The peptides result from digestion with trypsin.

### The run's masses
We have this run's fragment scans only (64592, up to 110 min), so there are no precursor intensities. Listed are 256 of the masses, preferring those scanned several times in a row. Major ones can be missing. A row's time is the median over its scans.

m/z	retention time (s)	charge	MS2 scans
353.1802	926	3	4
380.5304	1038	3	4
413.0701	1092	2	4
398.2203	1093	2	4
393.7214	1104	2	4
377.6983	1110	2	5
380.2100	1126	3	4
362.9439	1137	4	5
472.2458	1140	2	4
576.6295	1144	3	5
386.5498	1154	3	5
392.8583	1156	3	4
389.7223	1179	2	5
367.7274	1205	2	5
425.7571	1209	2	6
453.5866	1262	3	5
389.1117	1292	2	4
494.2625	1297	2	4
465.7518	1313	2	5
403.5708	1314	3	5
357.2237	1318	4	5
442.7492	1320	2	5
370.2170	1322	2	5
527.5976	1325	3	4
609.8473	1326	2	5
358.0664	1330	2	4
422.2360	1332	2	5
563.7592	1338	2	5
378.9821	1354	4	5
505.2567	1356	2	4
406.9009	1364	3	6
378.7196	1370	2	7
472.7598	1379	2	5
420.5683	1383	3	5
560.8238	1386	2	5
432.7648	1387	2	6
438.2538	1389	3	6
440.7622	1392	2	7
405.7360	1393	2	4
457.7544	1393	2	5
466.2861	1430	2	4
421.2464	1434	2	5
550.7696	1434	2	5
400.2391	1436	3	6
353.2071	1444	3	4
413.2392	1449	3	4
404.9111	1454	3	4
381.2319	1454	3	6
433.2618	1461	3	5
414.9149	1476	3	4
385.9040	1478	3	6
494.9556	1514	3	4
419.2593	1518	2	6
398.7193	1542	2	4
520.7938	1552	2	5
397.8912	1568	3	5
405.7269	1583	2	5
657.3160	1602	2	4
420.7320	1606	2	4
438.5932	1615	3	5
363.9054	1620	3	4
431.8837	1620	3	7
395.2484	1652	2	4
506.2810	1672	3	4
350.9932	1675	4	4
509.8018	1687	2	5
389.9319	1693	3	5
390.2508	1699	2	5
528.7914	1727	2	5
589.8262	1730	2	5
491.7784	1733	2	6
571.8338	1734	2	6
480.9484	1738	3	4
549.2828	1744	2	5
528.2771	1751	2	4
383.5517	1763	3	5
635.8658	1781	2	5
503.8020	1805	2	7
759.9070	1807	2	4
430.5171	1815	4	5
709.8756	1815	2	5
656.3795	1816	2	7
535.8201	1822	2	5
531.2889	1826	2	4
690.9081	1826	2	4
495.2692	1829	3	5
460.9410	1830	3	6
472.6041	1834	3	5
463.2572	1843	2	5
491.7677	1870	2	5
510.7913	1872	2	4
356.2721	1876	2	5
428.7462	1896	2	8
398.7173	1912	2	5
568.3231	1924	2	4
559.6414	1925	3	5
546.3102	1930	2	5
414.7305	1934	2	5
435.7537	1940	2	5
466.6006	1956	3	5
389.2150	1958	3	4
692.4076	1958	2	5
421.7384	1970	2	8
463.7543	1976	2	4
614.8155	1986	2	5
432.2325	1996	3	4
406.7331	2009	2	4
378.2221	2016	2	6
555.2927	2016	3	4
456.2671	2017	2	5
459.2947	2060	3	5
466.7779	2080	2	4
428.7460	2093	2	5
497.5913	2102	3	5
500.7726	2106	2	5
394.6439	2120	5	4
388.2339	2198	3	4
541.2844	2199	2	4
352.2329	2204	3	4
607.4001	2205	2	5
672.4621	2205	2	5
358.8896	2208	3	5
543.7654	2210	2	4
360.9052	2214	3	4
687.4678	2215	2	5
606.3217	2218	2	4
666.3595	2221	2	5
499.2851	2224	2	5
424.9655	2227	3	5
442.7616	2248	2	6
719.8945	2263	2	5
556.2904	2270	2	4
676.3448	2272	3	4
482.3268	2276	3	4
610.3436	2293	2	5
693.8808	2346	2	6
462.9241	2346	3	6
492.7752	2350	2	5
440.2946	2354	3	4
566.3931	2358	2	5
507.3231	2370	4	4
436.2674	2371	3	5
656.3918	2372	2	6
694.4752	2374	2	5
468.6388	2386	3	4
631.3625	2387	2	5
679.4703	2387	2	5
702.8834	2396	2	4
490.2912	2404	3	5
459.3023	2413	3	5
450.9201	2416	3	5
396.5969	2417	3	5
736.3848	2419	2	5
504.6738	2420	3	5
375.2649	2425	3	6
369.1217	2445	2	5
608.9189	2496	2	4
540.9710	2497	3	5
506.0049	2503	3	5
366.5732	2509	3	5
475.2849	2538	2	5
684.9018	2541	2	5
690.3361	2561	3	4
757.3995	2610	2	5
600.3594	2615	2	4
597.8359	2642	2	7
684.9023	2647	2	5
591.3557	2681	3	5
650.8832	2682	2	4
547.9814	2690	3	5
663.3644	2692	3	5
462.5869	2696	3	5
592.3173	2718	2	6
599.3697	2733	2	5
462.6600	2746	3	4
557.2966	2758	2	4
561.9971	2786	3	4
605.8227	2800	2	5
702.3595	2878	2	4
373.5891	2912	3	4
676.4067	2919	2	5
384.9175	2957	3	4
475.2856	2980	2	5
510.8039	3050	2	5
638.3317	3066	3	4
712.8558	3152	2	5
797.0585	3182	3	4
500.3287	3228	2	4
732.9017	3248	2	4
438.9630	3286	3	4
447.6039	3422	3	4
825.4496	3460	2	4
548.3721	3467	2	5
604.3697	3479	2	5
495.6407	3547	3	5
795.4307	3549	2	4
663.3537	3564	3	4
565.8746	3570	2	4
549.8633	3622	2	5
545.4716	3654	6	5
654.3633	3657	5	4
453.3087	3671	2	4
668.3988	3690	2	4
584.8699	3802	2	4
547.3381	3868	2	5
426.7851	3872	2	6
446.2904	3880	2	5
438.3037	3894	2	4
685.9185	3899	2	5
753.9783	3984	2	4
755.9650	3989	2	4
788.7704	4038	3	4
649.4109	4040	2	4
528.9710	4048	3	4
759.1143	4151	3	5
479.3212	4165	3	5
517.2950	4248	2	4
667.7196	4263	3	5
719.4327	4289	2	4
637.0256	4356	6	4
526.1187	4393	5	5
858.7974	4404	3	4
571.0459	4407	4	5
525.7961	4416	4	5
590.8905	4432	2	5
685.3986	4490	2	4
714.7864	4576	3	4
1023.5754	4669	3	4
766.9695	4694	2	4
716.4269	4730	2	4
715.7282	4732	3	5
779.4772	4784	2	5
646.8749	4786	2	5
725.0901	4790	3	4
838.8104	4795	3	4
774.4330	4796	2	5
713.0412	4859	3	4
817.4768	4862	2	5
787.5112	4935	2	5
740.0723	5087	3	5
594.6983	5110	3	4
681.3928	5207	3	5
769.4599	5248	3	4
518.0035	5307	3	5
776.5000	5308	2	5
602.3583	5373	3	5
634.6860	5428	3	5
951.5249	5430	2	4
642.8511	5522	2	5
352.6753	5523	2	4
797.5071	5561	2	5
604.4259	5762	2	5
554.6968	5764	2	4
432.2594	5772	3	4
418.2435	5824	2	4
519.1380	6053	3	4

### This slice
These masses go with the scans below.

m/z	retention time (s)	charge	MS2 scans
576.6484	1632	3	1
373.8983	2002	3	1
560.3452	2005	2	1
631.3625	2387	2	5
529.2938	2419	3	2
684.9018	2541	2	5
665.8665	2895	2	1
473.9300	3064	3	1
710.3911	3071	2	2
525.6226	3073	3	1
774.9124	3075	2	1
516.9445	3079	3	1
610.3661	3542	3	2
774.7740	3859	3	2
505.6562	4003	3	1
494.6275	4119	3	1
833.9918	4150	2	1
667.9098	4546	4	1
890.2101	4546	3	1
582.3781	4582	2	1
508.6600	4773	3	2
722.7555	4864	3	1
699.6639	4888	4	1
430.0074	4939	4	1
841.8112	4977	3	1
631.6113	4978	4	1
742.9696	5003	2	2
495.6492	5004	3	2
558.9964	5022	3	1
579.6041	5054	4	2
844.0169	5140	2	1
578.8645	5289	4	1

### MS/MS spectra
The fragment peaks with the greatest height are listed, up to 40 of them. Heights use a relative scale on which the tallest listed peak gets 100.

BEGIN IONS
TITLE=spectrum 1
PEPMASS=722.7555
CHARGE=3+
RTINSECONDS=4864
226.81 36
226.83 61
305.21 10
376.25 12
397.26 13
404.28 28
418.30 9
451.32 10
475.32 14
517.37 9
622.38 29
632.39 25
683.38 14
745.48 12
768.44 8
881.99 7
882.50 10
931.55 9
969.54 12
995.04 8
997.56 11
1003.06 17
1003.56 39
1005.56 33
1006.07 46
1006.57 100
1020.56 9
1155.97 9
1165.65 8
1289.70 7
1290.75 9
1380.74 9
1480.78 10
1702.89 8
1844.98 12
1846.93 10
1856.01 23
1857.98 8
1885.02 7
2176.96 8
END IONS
Peak labels: 451.32 -> y1; 397.26 -> y4^2; 881.99 -> y13^2; 404.28 -> b1; 517.37 -> b2; 632.39 -> b3; 745.48 -> b4; 931.55 -> b5; 1005.56 -> y6-NH3; 305.21 -> tag ion; 882.50 -> y13^2+i
Peptide call: (tmtpro)-VIDIWAAANDRVSK(tmtpro) (prob. 0.99)

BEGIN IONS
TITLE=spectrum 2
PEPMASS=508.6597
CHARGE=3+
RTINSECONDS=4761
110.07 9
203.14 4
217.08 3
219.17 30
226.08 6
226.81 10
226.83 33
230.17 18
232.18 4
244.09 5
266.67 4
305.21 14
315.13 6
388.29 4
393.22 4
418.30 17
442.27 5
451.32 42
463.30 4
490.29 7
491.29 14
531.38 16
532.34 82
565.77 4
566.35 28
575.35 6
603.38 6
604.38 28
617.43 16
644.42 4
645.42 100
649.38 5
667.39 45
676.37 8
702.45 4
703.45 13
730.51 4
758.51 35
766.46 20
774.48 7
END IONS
Peak labels: 451.32 -> y1; 566.35 -> y2; 667.39 -> y3; 766.46 -> y4; 418.30 -> b1; 532.34 -> b2; 645.42 -> b3; 758.51 -> b4; 649.38 -> y3-H2O; 617.43 -> a3; 730.51 -> a4; 217.08 -> int TD; 305.21 -> tag ion
Peptide call: (tmtpro)-LNLLVTDK(tmtpro) (prob. 0.99)

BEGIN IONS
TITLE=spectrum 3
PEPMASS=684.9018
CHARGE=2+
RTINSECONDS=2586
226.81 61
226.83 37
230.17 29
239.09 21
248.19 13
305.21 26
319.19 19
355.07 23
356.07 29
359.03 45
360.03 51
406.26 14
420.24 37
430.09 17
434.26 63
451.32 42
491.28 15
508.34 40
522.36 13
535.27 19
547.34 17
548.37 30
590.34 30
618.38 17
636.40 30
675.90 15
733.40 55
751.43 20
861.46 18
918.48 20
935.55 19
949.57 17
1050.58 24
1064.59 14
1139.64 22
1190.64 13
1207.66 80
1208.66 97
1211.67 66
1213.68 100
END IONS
Peak labels: 451.32 -> y1; 508.34 -> y2; 636.40 -> y3; 751.43 -> y4; 935.55 -> y6; 434.26 -> b1; 547.34 -> b2; 618.38 -> b3; 733.40 -> b4; 861.46 -> b5; 918.48 -> b6; 406.26 -> a1; 675.90 -> prec-H2O^2; 305.21 -> tag ion
Peptide call: (tmtpro)-ELADQGK(tmtpro) (prob. 0.99)

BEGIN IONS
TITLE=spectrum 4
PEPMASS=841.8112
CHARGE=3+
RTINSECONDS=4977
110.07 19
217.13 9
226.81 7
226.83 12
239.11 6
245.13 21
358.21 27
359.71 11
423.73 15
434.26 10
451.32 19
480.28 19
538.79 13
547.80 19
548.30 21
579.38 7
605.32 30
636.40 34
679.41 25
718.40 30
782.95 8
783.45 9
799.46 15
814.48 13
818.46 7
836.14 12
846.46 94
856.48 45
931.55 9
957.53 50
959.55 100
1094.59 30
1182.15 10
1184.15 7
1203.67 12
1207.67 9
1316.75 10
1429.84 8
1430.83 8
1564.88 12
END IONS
Peak labels: 451.32 -> y1; 579.38 -> y2; 636.40 -> y3; 799.46 -> y4; 856.48 -> y5; 957.53 -> y6; 1094.59 -> y7; 547.80 -> y7^2; 1207.67 -> y8; 1564.88 -> y11; 782.95 -> y11^2; 434.26 -> b1; 548.30 -> b2; 605.32 -> b3; 718.40 -> b4; 846.46 -> b5; 959.55 -> b6; 1203.67 -> b8; 1316.75 -> b9; 1429.84 -> b10; 538.79 -> y7-H2O^2; 818.46 -> a5; 931.55 -> a6; 836.14 -> prec-NH3^3; 217.13 -> int PF-CO; 239.11 -> int HT; 245.13 -> int PF; 358.21 -> int IPF; 110.07 -> immonium H; 783.45 -> y11^2+i
Peptide call: (tmtpro)-ENGLQIPFIIHTGYGQK(tmtpro) (prob. 0.99)

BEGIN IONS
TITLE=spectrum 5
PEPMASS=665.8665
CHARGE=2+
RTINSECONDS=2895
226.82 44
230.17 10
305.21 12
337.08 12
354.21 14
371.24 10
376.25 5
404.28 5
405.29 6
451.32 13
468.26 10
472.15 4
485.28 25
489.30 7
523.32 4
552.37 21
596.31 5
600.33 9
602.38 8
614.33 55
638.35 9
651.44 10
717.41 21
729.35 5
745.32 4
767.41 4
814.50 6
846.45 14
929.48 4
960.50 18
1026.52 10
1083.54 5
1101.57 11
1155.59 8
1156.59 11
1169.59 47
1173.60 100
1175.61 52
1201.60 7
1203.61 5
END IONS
Peak labels: no ion series assigned
Peptide call: unknown

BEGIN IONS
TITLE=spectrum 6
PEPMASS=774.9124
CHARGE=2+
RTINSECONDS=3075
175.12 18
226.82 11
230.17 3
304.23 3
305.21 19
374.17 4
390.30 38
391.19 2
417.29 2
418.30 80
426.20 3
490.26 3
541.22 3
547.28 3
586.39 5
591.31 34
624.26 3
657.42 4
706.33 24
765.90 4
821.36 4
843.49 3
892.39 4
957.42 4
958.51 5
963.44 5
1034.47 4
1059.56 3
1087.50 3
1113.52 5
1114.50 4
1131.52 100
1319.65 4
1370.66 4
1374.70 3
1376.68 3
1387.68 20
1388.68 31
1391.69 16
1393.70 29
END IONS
Peak labels: 175.12 -> y1; 391.19 -> y3; 490.26 -> y4; 591.31 -> y5; 706.33 -> y6; 821.36 -> y7; 892.39 -> y8; 963.44 -> y9; 1034.47 -> y10; 1131.52 -> y11; 418.30 -> b1; 586.39 -> b3; 657.42 -> b4; 843.49 -> b6; 958.51 -> b7; 1059.56 -> b8; 1374.70 -> b11; 374.17 -> y3-NH3; 1113.52 -> y11-H2O; 1114.50 -> y11-NH3; 390.30 -> a1; 765.90 -> prec-H2O^2; 426.20 -> int PAAAD; 541.22 -> int PAAADD; 305.21 -> tag ion
Peptide call: (tmtpro)-IPAAADDTVTDR (prob. 0.99)

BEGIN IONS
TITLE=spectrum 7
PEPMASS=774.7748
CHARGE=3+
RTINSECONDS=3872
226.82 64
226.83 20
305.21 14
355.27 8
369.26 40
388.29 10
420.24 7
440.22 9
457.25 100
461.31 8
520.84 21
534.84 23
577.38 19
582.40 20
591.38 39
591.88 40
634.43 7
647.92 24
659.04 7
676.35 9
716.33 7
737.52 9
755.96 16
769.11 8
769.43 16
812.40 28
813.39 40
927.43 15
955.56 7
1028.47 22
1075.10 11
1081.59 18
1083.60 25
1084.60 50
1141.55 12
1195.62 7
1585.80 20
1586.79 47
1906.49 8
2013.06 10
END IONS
Peak labels: 457.25 -> y4; 716.33 -> y7; 813.39 -> y8; 927.43 -> y9; 1028.47 -> y10; 1141.55 -> y11; 1585.80 -> y15; 737.52 -> b1; 369.26 -> b1^2; 461.31 -> b3^2; 534.84 -> b4^2; 591.38 -> b5^2; 647.92 -> b6^2; 440.22 -> y4-NH3; 769.11 -> prec-NH3^3; 305.21 -> tag ion; 591.88 -> b5^2+i
Peptide call: (tmtpro)-K(tmtpro)PSFLITNPGSN(deam)QGPR (prob. 0.95)

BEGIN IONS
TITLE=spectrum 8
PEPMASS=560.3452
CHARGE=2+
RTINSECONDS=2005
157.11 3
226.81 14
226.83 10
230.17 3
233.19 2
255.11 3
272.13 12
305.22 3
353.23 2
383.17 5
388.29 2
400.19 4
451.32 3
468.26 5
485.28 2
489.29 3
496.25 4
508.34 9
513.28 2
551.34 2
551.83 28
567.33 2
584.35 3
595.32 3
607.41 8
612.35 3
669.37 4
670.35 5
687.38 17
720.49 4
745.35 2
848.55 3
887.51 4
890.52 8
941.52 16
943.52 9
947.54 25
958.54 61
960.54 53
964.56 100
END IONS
Peak labels: 451.32 -> y1; 508.34 -> y2; 607.41 -> y3; 720.49 -> y4; 848.55 -> y5; 272.13 -> b2; 400.19 -> b3; 513.28 -> b4; 612.35 -> b5; 669.37 -> b6; 255.11 -> b2-NH3; 383.17 -> b3-NH3; 496.25 -> b4-NH3; 595.32 -> b5-NH3; 485.28 -> a4; 584.35 -> a5; 551.34 -> prec-H2O^2; 551.83 -> prec-NH3^2; 305.22 -> tag ion
Peptide call: RDQLVGK(tmtpro) (prob. 0.99)

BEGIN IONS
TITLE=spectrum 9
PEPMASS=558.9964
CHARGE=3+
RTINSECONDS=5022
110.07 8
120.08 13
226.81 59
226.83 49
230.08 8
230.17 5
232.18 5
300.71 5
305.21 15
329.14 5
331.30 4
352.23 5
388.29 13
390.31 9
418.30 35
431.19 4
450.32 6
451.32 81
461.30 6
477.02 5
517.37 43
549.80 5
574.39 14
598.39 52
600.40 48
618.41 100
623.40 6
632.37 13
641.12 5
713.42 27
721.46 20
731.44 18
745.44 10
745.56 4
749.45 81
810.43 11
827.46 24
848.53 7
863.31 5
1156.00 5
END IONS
Peak labels: 451.32 -> y1; 598.39 -> y2; 713.42 -> y3; 827.46 -> y4; 418.30 -> b1; 517.37 -> b2; 618.41 -> b3; 749.45 -> b4; 848.53 -> b5; 810.43 -> y4-NH3; 600.40 -> b3-H2O; 731.44 -> b4-H2O; 390.31 -> a1; 721.46 -> a4; 230.08 -> int ND; 329.14 -> int VND; 120.08 -> immonium F; 305.21 -> tag ion
Peptide call: (tmtpro)-LVTMVNDFK(tmtpro) (prob. 0.99)

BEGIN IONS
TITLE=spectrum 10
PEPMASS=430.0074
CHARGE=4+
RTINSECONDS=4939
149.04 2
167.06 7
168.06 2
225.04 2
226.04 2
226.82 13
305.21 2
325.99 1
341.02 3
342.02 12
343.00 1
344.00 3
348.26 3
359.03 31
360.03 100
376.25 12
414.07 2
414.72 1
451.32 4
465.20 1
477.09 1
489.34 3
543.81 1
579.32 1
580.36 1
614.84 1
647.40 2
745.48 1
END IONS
Peak labels: no ion series assigned
Peptide call: unknown

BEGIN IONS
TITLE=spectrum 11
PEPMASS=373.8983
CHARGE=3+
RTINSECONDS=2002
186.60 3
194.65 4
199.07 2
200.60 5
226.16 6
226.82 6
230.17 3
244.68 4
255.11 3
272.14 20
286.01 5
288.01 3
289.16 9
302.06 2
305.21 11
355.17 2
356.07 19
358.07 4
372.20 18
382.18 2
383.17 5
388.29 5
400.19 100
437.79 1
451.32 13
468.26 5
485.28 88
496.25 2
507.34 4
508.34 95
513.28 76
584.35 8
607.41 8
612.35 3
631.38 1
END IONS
The same neutral mass as scan 8, at another charge and at about the same time. The peaks in common include scan 8's b2, b3, b4, b5, y1, y2 and y3.
Peak labels: 451.32 -> y1; 226.16 -> y1^2; 508.34 -> y2; 607.41 -> y3; 272.14 -> b2; 400.19 -> b3; 200.60 -> b3^2; 513.28 -> b4; 612.35 -> b5; 255.11 -> b2-NH3; 382.18 -> b3-H2O; 383.17 -> b3-NH3; 496.25 -> b4-NH3; 372.20 -> a3; 485.28 -> a4; 584.35 -> a5; 305.21 -> tag ion
Peptide call: RDQLVGK(tmtpro) (prob. 0.98)

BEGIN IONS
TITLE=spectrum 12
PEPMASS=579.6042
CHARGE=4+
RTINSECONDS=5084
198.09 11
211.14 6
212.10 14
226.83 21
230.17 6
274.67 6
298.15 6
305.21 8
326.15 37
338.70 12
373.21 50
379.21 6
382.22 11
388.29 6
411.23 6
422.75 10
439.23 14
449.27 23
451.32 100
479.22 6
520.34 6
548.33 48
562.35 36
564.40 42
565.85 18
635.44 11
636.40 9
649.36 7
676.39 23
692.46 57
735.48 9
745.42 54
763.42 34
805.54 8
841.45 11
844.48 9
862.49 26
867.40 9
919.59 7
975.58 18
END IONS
Peak labels: 451.32 -> y1; 564.40 -> y2; 635.44 -> y3; 692.46 -> y4; 805.54 -> y5; 919.59 -> y6; 565.85 -> y8^2; 449.27 -> b2; 548.33 -> b3; 676.39 -> b4; 763.42 -> b5; 862.49 -> b6; 975.58 -> b7; 745.42 -> b5-H2O; 844.48 -> b6-H2O; 520.34 -> a3; 211.14 -> int LP; 212.10 -> int PN; 326.15 -> int PNN; 439.23 -> int IPNN; 649.36 -> int PIPNNL; 305.21 -> tag ion
Peptide call: (tmtpro)-GSVQSVLPIPNNLGAIK(tmtpro) (prob. 0.99)

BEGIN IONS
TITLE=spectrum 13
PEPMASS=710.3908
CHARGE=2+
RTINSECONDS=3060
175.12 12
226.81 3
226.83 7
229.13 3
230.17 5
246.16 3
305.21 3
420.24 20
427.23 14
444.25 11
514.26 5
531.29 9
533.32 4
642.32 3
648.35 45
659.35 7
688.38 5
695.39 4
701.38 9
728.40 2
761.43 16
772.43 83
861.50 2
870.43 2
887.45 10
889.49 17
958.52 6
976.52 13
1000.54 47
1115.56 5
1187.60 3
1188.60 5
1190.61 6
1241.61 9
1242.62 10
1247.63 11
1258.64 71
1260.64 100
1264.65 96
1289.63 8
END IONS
Peak labels: 175.12 -> y1; 246.16 -> y2; 444.25 -> y4; 531.29 -> y5; 659.35 -> y6; 772.43 -> y7; 887.45 -> y8; 1000.54 -> y9; 420.24 -> b1; 533.32 -> b2; 648.35 -> b3; 761.43 -> b4; 889.49 -> b5; 976.52 -> b6; 229.13 -> y2-NH3; 427.23 -> y4-NH3; 514.26 -> y5-NH3; 642.32 -> y6-NH3; 870.43 -> y8-NH3; 958.52 -> b6-H2O; 861.50 -> a5; 701.38 -> prec-H2O^2; 305.21 -> tag ion
Peptide call: (tmtpro)-DIDIQSPTAR (prob. 0.99)

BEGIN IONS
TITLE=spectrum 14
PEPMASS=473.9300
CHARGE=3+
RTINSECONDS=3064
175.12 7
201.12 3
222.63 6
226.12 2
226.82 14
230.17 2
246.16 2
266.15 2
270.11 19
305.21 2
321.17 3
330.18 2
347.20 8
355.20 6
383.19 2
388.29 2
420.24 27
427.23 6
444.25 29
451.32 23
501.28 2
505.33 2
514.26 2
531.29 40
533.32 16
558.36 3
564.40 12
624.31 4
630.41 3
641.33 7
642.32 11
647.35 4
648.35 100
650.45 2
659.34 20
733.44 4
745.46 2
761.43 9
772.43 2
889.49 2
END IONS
Same neutral mass as scan 13, at another charge and at about the same time. The peaks in common include that scan's b4, b5, y1, y2, y4, y5, y6 and y7.
Peak labels: 175.12 -> y1; 246.16 -> y2; 347.20 -> y3; 444.25 -> y4; 222.63 -> y4^2; 531.29 -> y5; 266.15 -> y5^2; 659.34 -> y6; 330.18 -> y6^2; 772.43 -> y7; 420.24 -> b1; 533.32 -> b2; 648.35 -> b3; 761.43 -> b4; 889.49 -> b5; 427.23 -> y4-NH3; 514.26 -> y5-NH3; 641.33 -> y6-H2O; 642.32 -> y6-NH3; 321.17 -> y6-H2O^2; 505.33 -> a2; 733.44 -> a4; 305.21 -> tag ion
Peptide call: (tmtpro)-DIDIQSPTAR (prob. 0.99)

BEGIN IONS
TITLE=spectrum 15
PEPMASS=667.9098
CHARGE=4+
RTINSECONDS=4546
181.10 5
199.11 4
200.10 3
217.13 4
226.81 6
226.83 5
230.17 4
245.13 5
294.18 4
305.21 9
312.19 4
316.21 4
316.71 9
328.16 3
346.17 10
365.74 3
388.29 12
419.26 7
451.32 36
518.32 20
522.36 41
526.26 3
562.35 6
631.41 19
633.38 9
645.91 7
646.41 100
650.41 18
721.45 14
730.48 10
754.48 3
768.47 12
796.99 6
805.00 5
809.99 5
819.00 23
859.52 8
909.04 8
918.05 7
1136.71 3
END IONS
Peak labels: 451.32 -> y1; 522.36 -> y2; 650.41 -> y3; 721.45 -> y4; 419.26 -> b1; 518.32 -> b2; 631.41 -> b3; 730.48 -> b4; 859.52 -> b5; 646.41 -> b6^2; 768.47 -> b8^2; 819.00 -> b9^2; 918.05 -> b11^2; 633.38 -> y3-NH3; 809.99 -> b9-H2O^2; 909.04 -> b11-H2O^2; 181.10 -> int TP-H2O; 199.11 -> int TP; 200.10 -> int AQ; 217.13 -> int PF-CO; 245.13 -> int PF; 294.18 -> int PTL-H2O; 312.19 -> int PTL; 328.16 -> int PFT-H2O; 346.17 -> int PFT; 562.35 -> int EK(tmtpro); 305.21 -> tag ion
Peptide call: (tmtpro)-NVLVEK(tmtpro)PFTPTLAQAK(tmtpro) (prob. 0.99)

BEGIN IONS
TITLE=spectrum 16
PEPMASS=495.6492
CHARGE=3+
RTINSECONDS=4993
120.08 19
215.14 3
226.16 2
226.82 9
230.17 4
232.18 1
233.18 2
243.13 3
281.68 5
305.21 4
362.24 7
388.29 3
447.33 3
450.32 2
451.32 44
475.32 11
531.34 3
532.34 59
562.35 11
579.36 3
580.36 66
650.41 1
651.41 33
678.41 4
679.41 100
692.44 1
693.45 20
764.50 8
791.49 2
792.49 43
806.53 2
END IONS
Peak labels: 451.32 -> y1; 226.16 -> y1^2; 580.36 -> y2; 693.45 -> y3; 806.53 -> y4; 562.35 -> y7^2; 362.24 -> b1; 475.32 -> b2; 532.34 -> b3; 679.41 -> b4; 792.49 -> b5; 281.68 -> y2-H2O^2; 447.33 -> a2; 651.41 -> a4; 764.50 -> a5; 215.14 -> int IE-CO; 243.13 -> int IE; 120.08 -> immonium F; 305.21 -> tag ion
Peptide call: (tmtpro)-GIGFLIEK(tmtpro) (prob. 0.99)

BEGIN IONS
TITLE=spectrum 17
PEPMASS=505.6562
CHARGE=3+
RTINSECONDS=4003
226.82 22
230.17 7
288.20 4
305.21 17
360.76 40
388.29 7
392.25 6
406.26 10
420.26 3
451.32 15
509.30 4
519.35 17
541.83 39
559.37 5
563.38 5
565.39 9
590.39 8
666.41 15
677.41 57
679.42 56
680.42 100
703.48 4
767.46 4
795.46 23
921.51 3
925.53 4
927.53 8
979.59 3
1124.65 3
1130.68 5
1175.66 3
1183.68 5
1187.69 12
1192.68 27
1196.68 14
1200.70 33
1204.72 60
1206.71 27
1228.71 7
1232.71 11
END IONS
Peak labels: 451.32 -> y1; 360.76 -> y3^2; 406.26 -> b1; 519.35 -> b2; 666.41 -> b3; 795.46 -> b4; 590.39 -> y2-NH3; 703.48 -> y3-NH3; 979.59 -> y5-NH3; 767.46 -> a4; 305.21 -> tag ion
Peptide call: (tmtpro)-TIFELRK(tmtpro) (prob. 0.95)

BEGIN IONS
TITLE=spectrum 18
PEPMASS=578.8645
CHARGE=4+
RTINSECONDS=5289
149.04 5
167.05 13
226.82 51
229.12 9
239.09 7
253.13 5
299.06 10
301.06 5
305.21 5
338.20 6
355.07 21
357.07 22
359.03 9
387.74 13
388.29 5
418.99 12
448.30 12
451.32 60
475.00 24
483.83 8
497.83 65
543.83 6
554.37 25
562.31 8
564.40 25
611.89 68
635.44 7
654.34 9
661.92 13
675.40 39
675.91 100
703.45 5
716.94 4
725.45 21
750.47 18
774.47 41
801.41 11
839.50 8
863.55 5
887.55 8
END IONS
Peak labels: 451.32 -> y1; 564.40 -> y2; 635.44 -> y3; 750.47 -> y4; 863.55 -> y5; 448.30 -> b3^2; 497.83 -> b4^2; 554.37 -> b5^2; 611.89 -> b6^2; 675.91 -> b7^2; 725.45 -> b8^2; 839.50 -> b10^2; 716.94 -> b8-NH3^2; 229.12 -> int LD; 305.21 -> tag ion
Peptide call: (tmtpro)-K(tmtpro)TGVLDQVLDALK(tmtpro) (prob. 0.99)

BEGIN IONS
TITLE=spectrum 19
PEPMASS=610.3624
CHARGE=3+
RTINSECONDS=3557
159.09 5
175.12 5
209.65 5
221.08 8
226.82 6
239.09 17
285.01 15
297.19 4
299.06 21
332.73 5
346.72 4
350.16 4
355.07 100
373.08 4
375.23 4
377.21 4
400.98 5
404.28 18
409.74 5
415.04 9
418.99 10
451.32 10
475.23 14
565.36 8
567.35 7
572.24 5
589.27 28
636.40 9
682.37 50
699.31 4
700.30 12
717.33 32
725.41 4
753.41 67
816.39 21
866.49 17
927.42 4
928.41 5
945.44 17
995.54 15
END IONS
Peak labels: 451.32 -> y1; 565.36 -> b2; 409.74 -> b4-H2O^2; 159.09 -> immonium W
Peptide call: (tmtpro)-LFDRLWQNK(tmtpro) picked at isotope +1 (prob. 0.20); or (tmtpro)-LFIRTGDVDGK(tmtpro) (prob. 0.05)
Another sequence also explains some of the peaks.

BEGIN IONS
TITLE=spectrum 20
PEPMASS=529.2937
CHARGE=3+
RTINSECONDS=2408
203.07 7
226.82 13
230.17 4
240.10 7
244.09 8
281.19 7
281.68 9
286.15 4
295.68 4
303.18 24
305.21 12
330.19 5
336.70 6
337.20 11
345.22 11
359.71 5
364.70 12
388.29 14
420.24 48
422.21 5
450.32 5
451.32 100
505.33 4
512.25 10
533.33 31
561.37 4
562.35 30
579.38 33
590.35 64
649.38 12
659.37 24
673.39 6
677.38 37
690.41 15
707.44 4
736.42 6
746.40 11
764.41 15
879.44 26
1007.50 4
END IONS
Peak labels: 451.32 -> y1; 579.38 -> y2; 707.44 -> y3; 420.24 -> b1; 533.33 -> b2; 590.35 -> b3; 677.38 -> b4; 764.41 -> b5; 879.44 -> b6; 1007.50 -> b7; 561.37 -> y2-H2O; 281.68 -> y2-NH3^2; 690.41 -> y3-NH3; 659.37 -> b4-H2O; 746.40 -> b5-H2O; 505.33 -> a2; 562.35 -> a3; 649.38 -> a4; 736.42 -> a5; 203.07 -> int SD; 244.09 -> int DQ; 305.21 -> tag ion
Peptide call: (tmtpro)-DLGSSDQQK(tmtpro) (prob. 0.99)

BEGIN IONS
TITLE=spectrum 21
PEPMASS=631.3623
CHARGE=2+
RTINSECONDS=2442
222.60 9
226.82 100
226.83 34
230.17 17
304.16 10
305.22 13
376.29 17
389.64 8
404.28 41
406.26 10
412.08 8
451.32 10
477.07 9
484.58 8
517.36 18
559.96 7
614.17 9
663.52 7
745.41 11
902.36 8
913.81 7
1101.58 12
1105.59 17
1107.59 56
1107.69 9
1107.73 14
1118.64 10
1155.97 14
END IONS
Peak labels: no ion series assigned
Peptide call: unidentified

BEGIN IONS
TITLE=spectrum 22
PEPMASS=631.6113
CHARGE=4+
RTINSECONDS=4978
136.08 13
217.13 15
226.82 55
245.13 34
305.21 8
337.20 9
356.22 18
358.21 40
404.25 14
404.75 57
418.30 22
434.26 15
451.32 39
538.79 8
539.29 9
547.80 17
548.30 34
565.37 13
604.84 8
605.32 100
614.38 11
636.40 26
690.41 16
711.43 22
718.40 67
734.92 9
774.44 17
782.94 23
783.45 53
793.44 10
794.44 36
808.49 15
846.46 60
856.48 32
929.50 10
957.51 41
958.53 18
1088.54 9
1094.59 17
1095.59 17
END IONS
The same neutral mass as scan 4, at another charge and at about the same time. The peaks in common include scan 4's b4, b5, y1, y3, y5, y7, y7^2 and y11^2.
Peak labels: 451.32 -> y1; 636.40 -> y3; 856.48 -> y5; 1094.59 -> y7; 547.80 -> y7^2; 782.94 -> y11^2; 434.26 -> b1; 548.30 -> b2; 605.32 -> b3; 718.40 -> b4; 846.46 -> b5; 538.79 -> y7-H2O^2; 690.41 -> a4; 217.13 -> int PF-CO; 245.13 -> int PF; 358.21 -> int IPF; 136.08 -> immonium Y; 305.21 -> tag ion; 539.29 -> y7-H2O^2+i; 1095.59 -> y7+i
Peptide call: (tmtpro)-ENGLQIPFIIHTGYGQK(tmtpro) (prob. 0.99)

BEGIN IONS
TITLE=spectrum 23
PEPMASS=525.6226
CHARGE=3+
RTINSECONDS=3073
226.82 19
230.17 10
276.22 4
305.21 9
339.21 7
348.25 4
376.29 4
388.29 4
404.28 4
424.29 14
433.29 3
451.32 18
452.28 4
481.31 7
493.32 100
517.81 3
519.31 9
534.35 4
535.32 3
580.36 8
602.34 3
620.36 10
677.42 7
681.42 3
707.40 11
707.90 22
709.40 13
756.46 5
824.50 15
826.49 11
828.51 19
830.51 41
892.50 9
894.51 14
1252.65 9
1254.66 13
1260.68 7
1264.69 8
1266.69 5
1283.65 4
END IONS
Peak labels: 451.32 -> y1; 580.36 -> y2; 677.42 -> y3; 339.21 -> y3^2; 404.28 -> b1; 519.31 -> b2; 620.36 -> b3; 602.34 -> b3-H2O; 376.29 -> a1; 305.21 -> tag ion
Peptide call: (tmtpro)-VDTYDPEK(tmtpro) (prob. 0.99)

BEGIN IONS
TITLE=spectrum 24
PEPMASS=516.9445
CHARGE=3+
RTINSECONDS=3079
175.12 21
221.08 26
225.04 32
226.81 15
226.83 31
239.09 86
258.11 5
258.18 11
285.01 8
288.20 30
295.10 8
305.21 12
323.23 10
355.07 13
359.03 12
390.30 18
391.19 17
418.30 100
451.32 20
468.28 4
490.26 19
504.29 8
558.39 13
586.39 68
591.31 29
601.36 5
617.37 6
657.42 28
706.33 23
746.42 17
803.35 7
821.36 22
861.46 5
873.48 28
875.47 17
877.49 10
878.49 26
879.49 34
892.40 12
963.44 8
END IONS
The same neutral mass as scan 6, in a different charge state and at about the same time. Shared peaks include scan 6's y1, y3, y4, y5, y6, y7, y8 and y9.
Peak labels: 175.12 -> y1; 391.19 -> y3; 490.26 -> y4; 591.31 -> y5; 706.33 -> y6; 821.36 -> y7; 892.40 -> y8; 963.44 -> y9; 418.30 -> b1; 586.39 -> b3; 657.42 -> b4; 803.35 -> y7-H2O; 390.30 -> a1; 558.39 -> a3; 258.11 -> int AAD; 305.21 -> tag ion
Peptide call: (tmtpro)-IPAAADDTVTDR (prob. 0.99)

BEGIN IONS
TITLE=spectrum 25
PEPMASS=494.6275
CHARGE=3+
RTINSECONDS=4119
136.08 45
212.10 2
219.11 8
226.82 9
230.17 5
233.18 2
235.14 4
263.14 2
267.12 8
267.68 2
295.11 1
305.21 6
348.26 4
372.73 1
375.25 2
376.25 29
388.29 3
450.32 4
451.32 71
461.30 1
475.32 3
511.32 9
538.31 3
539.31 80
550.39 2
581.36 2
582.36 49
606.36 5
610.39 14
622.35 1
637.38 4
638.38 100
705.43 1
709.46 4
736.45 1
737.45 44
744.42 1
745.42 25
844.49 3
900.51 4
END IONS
Peak labels: 451.32 -> y1; 582.36 -> y2; 745.42 -> y3; 844.49 -> y4; 376.25 -> b1; 539.31 -> b2; 638.38 -> b3; 737.45 -> b4; 900.51 -> b5; 348.26 -> a1; 511.32 -> a2; 610.39 -> a3; 709.46 -> a4; 235.14 -> int YV-CO; 263.14 -> int YV; 267.12 -> int YM-CO; 295.11 -> int YM; 136.08 -> immonium Y; 305.21 -> tag ion
Peptide call: (tmtpro)-AYVVYMK(tmtpro) (prob. 0.99)

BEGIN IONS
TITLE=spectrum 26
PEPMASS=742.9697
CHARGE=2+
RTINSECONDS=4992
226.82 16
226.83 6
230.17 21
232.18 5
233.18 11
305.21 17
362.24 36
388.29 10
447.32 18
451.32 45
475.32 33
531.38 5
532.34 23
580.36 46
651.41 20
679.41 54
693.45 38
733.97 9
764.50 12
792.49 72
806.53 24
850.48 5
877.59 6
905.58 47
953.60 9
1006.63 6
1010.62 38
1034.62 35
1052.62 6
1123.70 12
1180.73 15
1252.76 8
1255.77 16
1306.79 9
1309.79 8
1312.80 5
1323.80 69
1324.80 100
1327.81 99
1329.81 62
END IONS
The same neutral mass as scan 16, at another charge and at about the same time. The peaks in common include that scan's b2, b3, b4, b5, y1, y2, y3 and y4.
Peak labels: 451.32 -> y1; 580.36 -> y2; 693.45 -> y3; 806.53 -> y4; 953.60 -> y5; 1010.62 -> y6; 1123.70 -> y7; 362.24 -> b1; 475.32 -> b2; 532.34 -> b3; 679.41 -> b4; 792.49 -> b5; 905.58 -> b6; 1034.62 -> b7; 447.32 -> a2; 651.41 -> a4; 764.50 -> a5; 877.59 -> a6; 1006.63 -> a7; 733.97 -> prec-H2O^2; 305.21 -> tag ion
Peptide call: (tmtpro)-GIGFLIEK(tmtpro) (prob. 0.99)

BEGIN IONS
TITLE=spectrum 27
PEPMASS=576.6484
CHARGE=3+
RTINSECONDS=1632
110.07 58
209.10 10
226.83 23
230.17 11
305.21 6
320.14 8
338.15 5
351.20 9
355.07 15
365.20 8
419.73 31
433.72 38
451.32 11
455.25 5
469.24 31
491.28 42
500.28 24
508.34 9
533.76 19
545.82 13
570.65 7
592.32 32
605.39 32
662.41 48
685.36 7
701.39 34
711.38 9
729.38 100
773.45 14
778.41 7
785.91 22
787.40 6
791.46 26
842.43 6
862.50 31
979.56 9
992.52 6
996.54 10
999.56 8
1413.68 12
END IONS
Peak labels: 451.32 -> y1; 508.34 -> y2; 605.39 -> y3; 662.41 -> y4; 791.46 -> y5; 862.50 -> y6; 999.56 -> y7; 500.28 -> y7^2; 491.28 -> b2; 592.32 -> b3; 729.38 -> b4; 365.20 -> b4^2; 433.72 -> b5^2; 469.24 -> b6^2; 533.76 -> b7^2; 711.38 -> b4-H2O; 701.39 -> a4; 570.65 -> prec-H2O^3; 209.10 -> int HA; 338.15 -> int HAQ(deam); 110.07 -> immonium H; 305.21 -> tag ion
Peptide call: (tmtpro)-ADTHHAQ(deam)GPGK(tmtpro) (prob. 0.99)

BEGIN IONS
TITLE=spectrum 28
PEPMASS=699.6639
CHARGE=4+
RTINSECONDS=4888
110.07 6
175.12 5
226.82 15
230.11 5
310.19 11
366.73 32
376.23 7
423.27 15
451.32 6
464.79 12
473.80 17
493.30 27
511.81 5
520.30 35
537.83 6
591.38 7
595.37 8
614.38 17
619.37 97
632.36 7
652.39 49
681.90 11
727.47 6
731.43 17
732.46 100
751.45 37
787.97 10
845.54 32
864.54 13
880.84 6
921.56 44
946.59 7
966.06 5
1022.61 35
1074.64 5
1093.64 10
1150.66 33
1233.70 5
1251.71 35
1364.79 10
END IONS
Peak labels: 451.32 -> y1; 614.38 -> y2; 727.47 -> y3; 632.36 -> b5^2; 681.90 -> b6^2; 731.43 -> b7^2; 787.97 -> b8^2; 966.06 -> b12^2; 110.07 -> immonium H
Peptide call: (tmtpro)-YK(tmtpro)AEYVVILAGDHIYK(tmtpro) picked at isotope +1 (prob. 0.90)

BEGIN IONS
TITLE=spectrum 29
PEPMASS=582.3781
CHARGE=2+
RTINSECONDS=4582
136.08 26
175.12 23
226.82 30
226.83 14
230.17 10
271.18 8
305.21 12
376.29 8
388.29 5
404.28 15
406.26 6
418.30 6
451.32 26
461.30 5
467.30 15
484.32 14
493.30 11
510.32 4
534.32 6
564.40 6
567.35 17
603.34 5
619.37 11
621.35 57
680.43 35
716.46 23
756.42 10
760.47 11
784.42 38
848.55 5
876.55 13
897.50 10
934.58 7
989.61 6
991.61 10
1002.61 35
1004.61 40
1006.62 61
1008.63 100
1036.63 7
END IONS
Peak labels: 175.12 -> y1; 484.32 -> y4; 760.47 -> y6; 404.28 -> b1; 567.35 -> b2; 680.43 -> b3; 876.55 -> b5; 271.18 -> y2-NH3; 467.30 -> y4-NH3; 376.29 -> a1; 848.55 -> a5; 136.08 -> immonium Y; 305.21 -> tag ion
Peptide call: (tmtpro)-VYLPVIR (prob. 0.98)

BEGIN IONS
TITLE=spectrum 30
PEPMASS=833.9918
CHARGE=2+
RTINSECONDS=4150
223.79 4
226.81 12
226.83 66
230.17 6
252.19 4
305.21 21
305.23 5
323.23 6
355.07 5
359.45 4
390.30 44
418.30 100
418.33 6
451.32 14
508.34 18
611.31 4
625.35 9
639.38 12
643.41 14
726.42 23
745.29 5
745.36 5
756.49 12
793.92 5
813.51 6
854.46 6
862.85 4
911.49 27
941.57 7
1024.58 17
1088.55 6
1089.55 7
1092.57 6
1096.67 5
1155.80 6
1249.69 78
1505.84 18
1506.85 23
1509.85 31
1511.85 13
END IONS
Peak labels: 451.32 -> y1; 508.34 -> y2; 639.38 -> y3; 726.42 -> y4; 854.46 -> y5; 911.49 -> y6; 1024.58 -> y7; 1249.69 -> y9; 625.35 -> y9^2; 418.30 -> b1; 643.41 -> b3; 756.49 -> b4; 813.51 -> b5; 941.57 -> b6; 390.30 -> a1; 611.31 -> int PQLGQS; 305.21 -> tag ion
Peptide call: (tmtpro)-LPQLGQSMGK(tmtpro) (prob. 0.99)

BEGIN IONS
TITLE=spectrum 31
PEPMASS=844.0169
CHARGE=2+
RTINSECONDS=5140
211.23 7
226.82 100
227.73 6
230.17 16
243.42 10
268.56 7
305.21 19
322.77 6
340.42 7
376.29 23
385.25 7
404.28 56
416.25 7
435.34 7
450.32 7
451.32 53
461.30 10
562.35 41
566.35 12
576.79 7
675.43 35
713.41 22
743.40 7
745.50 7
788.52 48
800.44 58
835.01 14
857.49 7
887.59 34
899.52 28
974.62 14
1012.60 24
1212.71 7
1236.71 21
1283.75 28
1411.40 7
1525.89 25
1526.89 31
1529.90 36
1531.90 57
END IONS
Peak labels: 451.32 -> y1; 566.35 -> y2; 713.41 -> y3; 800.44 -> y4; 899.52 -> y5; 1012.60 -> y6; 1283.75 -> y9; 404.28 -> b1; 461.30 -> b2; 562.35 -> b3; 675.43 -> b4; 788.52 -> b5; 887.59 -> b6; 974.62 -> b7; 1236.71 -> b9; 376.29 -> a1; 835.01 -> prec-H2O^2; 385.25 -> int GTIL; 305.21 -> tag ion
Peptide call: (tmtpro)-VGTILVSFDK(tmtpro) (prob. 0.99)

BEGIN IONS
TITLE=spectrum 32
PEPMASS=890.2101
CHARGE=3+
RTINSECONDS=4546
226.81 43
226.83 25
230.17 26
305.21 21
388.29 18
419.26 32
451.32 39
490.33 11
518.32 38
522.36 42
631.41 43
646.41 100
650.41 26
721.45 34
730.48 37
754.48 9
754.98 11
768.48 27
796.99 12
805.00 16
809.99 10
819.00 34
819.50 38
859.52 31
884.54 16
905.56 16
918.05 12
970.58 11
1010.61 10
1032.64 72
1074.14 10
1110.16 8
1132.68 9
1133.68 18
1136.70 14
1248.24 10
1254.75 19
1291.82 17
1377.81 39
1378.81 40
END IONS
Same neutral mass as scan 15, in a different charge state and at about the same time. Shared peaks include scan 15's b6^2, b8^2, b9^2, b11^2, y1, y2, y3 and y4.
Peak labels: 451.32 -> y1; 522.36 -> y2; 650.41 -> y3; 721.45 -> y4; 1032.64 -> y7; 1133.68 -> y8; 1377.81 -> y10; 905.56 -> y11^2; 419.26 -> b1; 518.32 -> b2; 631.41 -> b3; 730.48 -> b4; 859.52 -> b5; 1291.82 -> b6; 646.41 -> b6^2; 768.48 -> b8^2; 819.00 -> b9^2; 918.05 -> b11^2; 1074.14 -> b14^2; 1010.61 -> y13-H2O^2; 809.99 -> b9-H2O^2; 490.33 -> a2; 884.54 -> prec-NH3^3; 305.21 -> tag ion; 819.50 -> b9^2+i; 1378.81 -> y10+i
Peptide call: (tmtpro)-NVLVEK(tmtpro)PFTPTLAQAK(tmtpro) (prob. 0.99)

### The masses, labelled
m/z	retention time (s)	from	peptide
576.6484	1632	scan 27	(tmtpro)-ADTHHAQ(deam)GPGK(tmtpro)
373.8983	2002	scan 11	RDQLVGK(tmtpro)
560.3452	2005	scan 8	RDQLVGK(tmtpro)
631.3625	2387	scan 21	unknown
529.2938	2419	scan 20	(tmtpro)-DLGSSDQQK(tmtpro)
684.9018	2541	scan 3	(tmtpro)-ELADQGK(tmtpro)
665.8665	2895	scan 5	unknown
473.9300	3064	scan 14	(tmtpro)-DIDIQSPTAR
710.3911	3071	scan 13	(tmtpro)-DIDIQSPTAR
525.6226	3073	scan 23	(tmtpro)-VDTYDPEK(tmtpro)
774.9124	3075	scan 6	(tmtpro)-IPAAADDTVTDR
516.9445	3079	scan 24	(tmtpro)-IPAAADDTVTDR
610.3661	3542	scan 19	(tmtpro)-LFDRLWQNK(tmtpro) picked at isotope +1 (only a guess)
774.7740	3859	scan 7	(tmtpro)-K(tmtpro)PSFLITNPGSN(deam)QGPR
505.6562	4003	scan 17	(tmtpro)-TIFELRK(tmtpro)
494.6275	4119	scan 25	(tmtpro)-AYVVYMK(tmtpro)
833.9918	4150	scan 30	(tmtpro)-LPQLGQSMGK(tmtpro)
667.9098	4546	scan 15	(tmtpro)-NVLVEK(tmtpro)PFTPTLAQAK(tmtpro)
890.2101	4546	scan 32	(tmtpro)-NVLVEK(tmtpro)PFTPTLAQAK(tmtpro)
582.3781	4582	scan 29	(tmtpro)-VYLPVIR
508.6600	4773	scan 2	(tmtpro)-LNLLVTDK(tmtpro)
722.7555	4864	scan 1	(tmtpro)-VIDIWAAANDRVSK(tmtpro)
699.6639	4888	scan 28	(tmtpro)-YK(tmtpro)AEYVVILAGDHIYK(tmtpro) picked at isotope +1
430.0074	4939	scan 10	unknown
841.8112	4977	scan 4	(tmtpro)-ENGLQIPFIIHTGYGQK(tmtpro)
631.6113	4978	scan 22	(tmtpro)-ENGLQIPFIIHTGYGQK(tmtpro)
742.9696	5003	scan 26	(tmtpro)-GIGFLIEK(tmtpro)
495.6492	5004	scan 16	(tmtpro)-GIGFLIEK(tmtpro)
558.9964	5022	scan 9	(tmtpro)-LVTMVNDFK(tmtpro)
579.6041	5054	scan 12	(tmtpro)-GSVQSVLPIPNNLGAIK(tmtpro)
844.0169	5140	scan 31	(tmtpro)-VGTILVSFDK(tmtpro)
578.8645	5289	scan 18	(tmtpro)-K(tmtpro)TGVLDQVLDALK(tmtpro)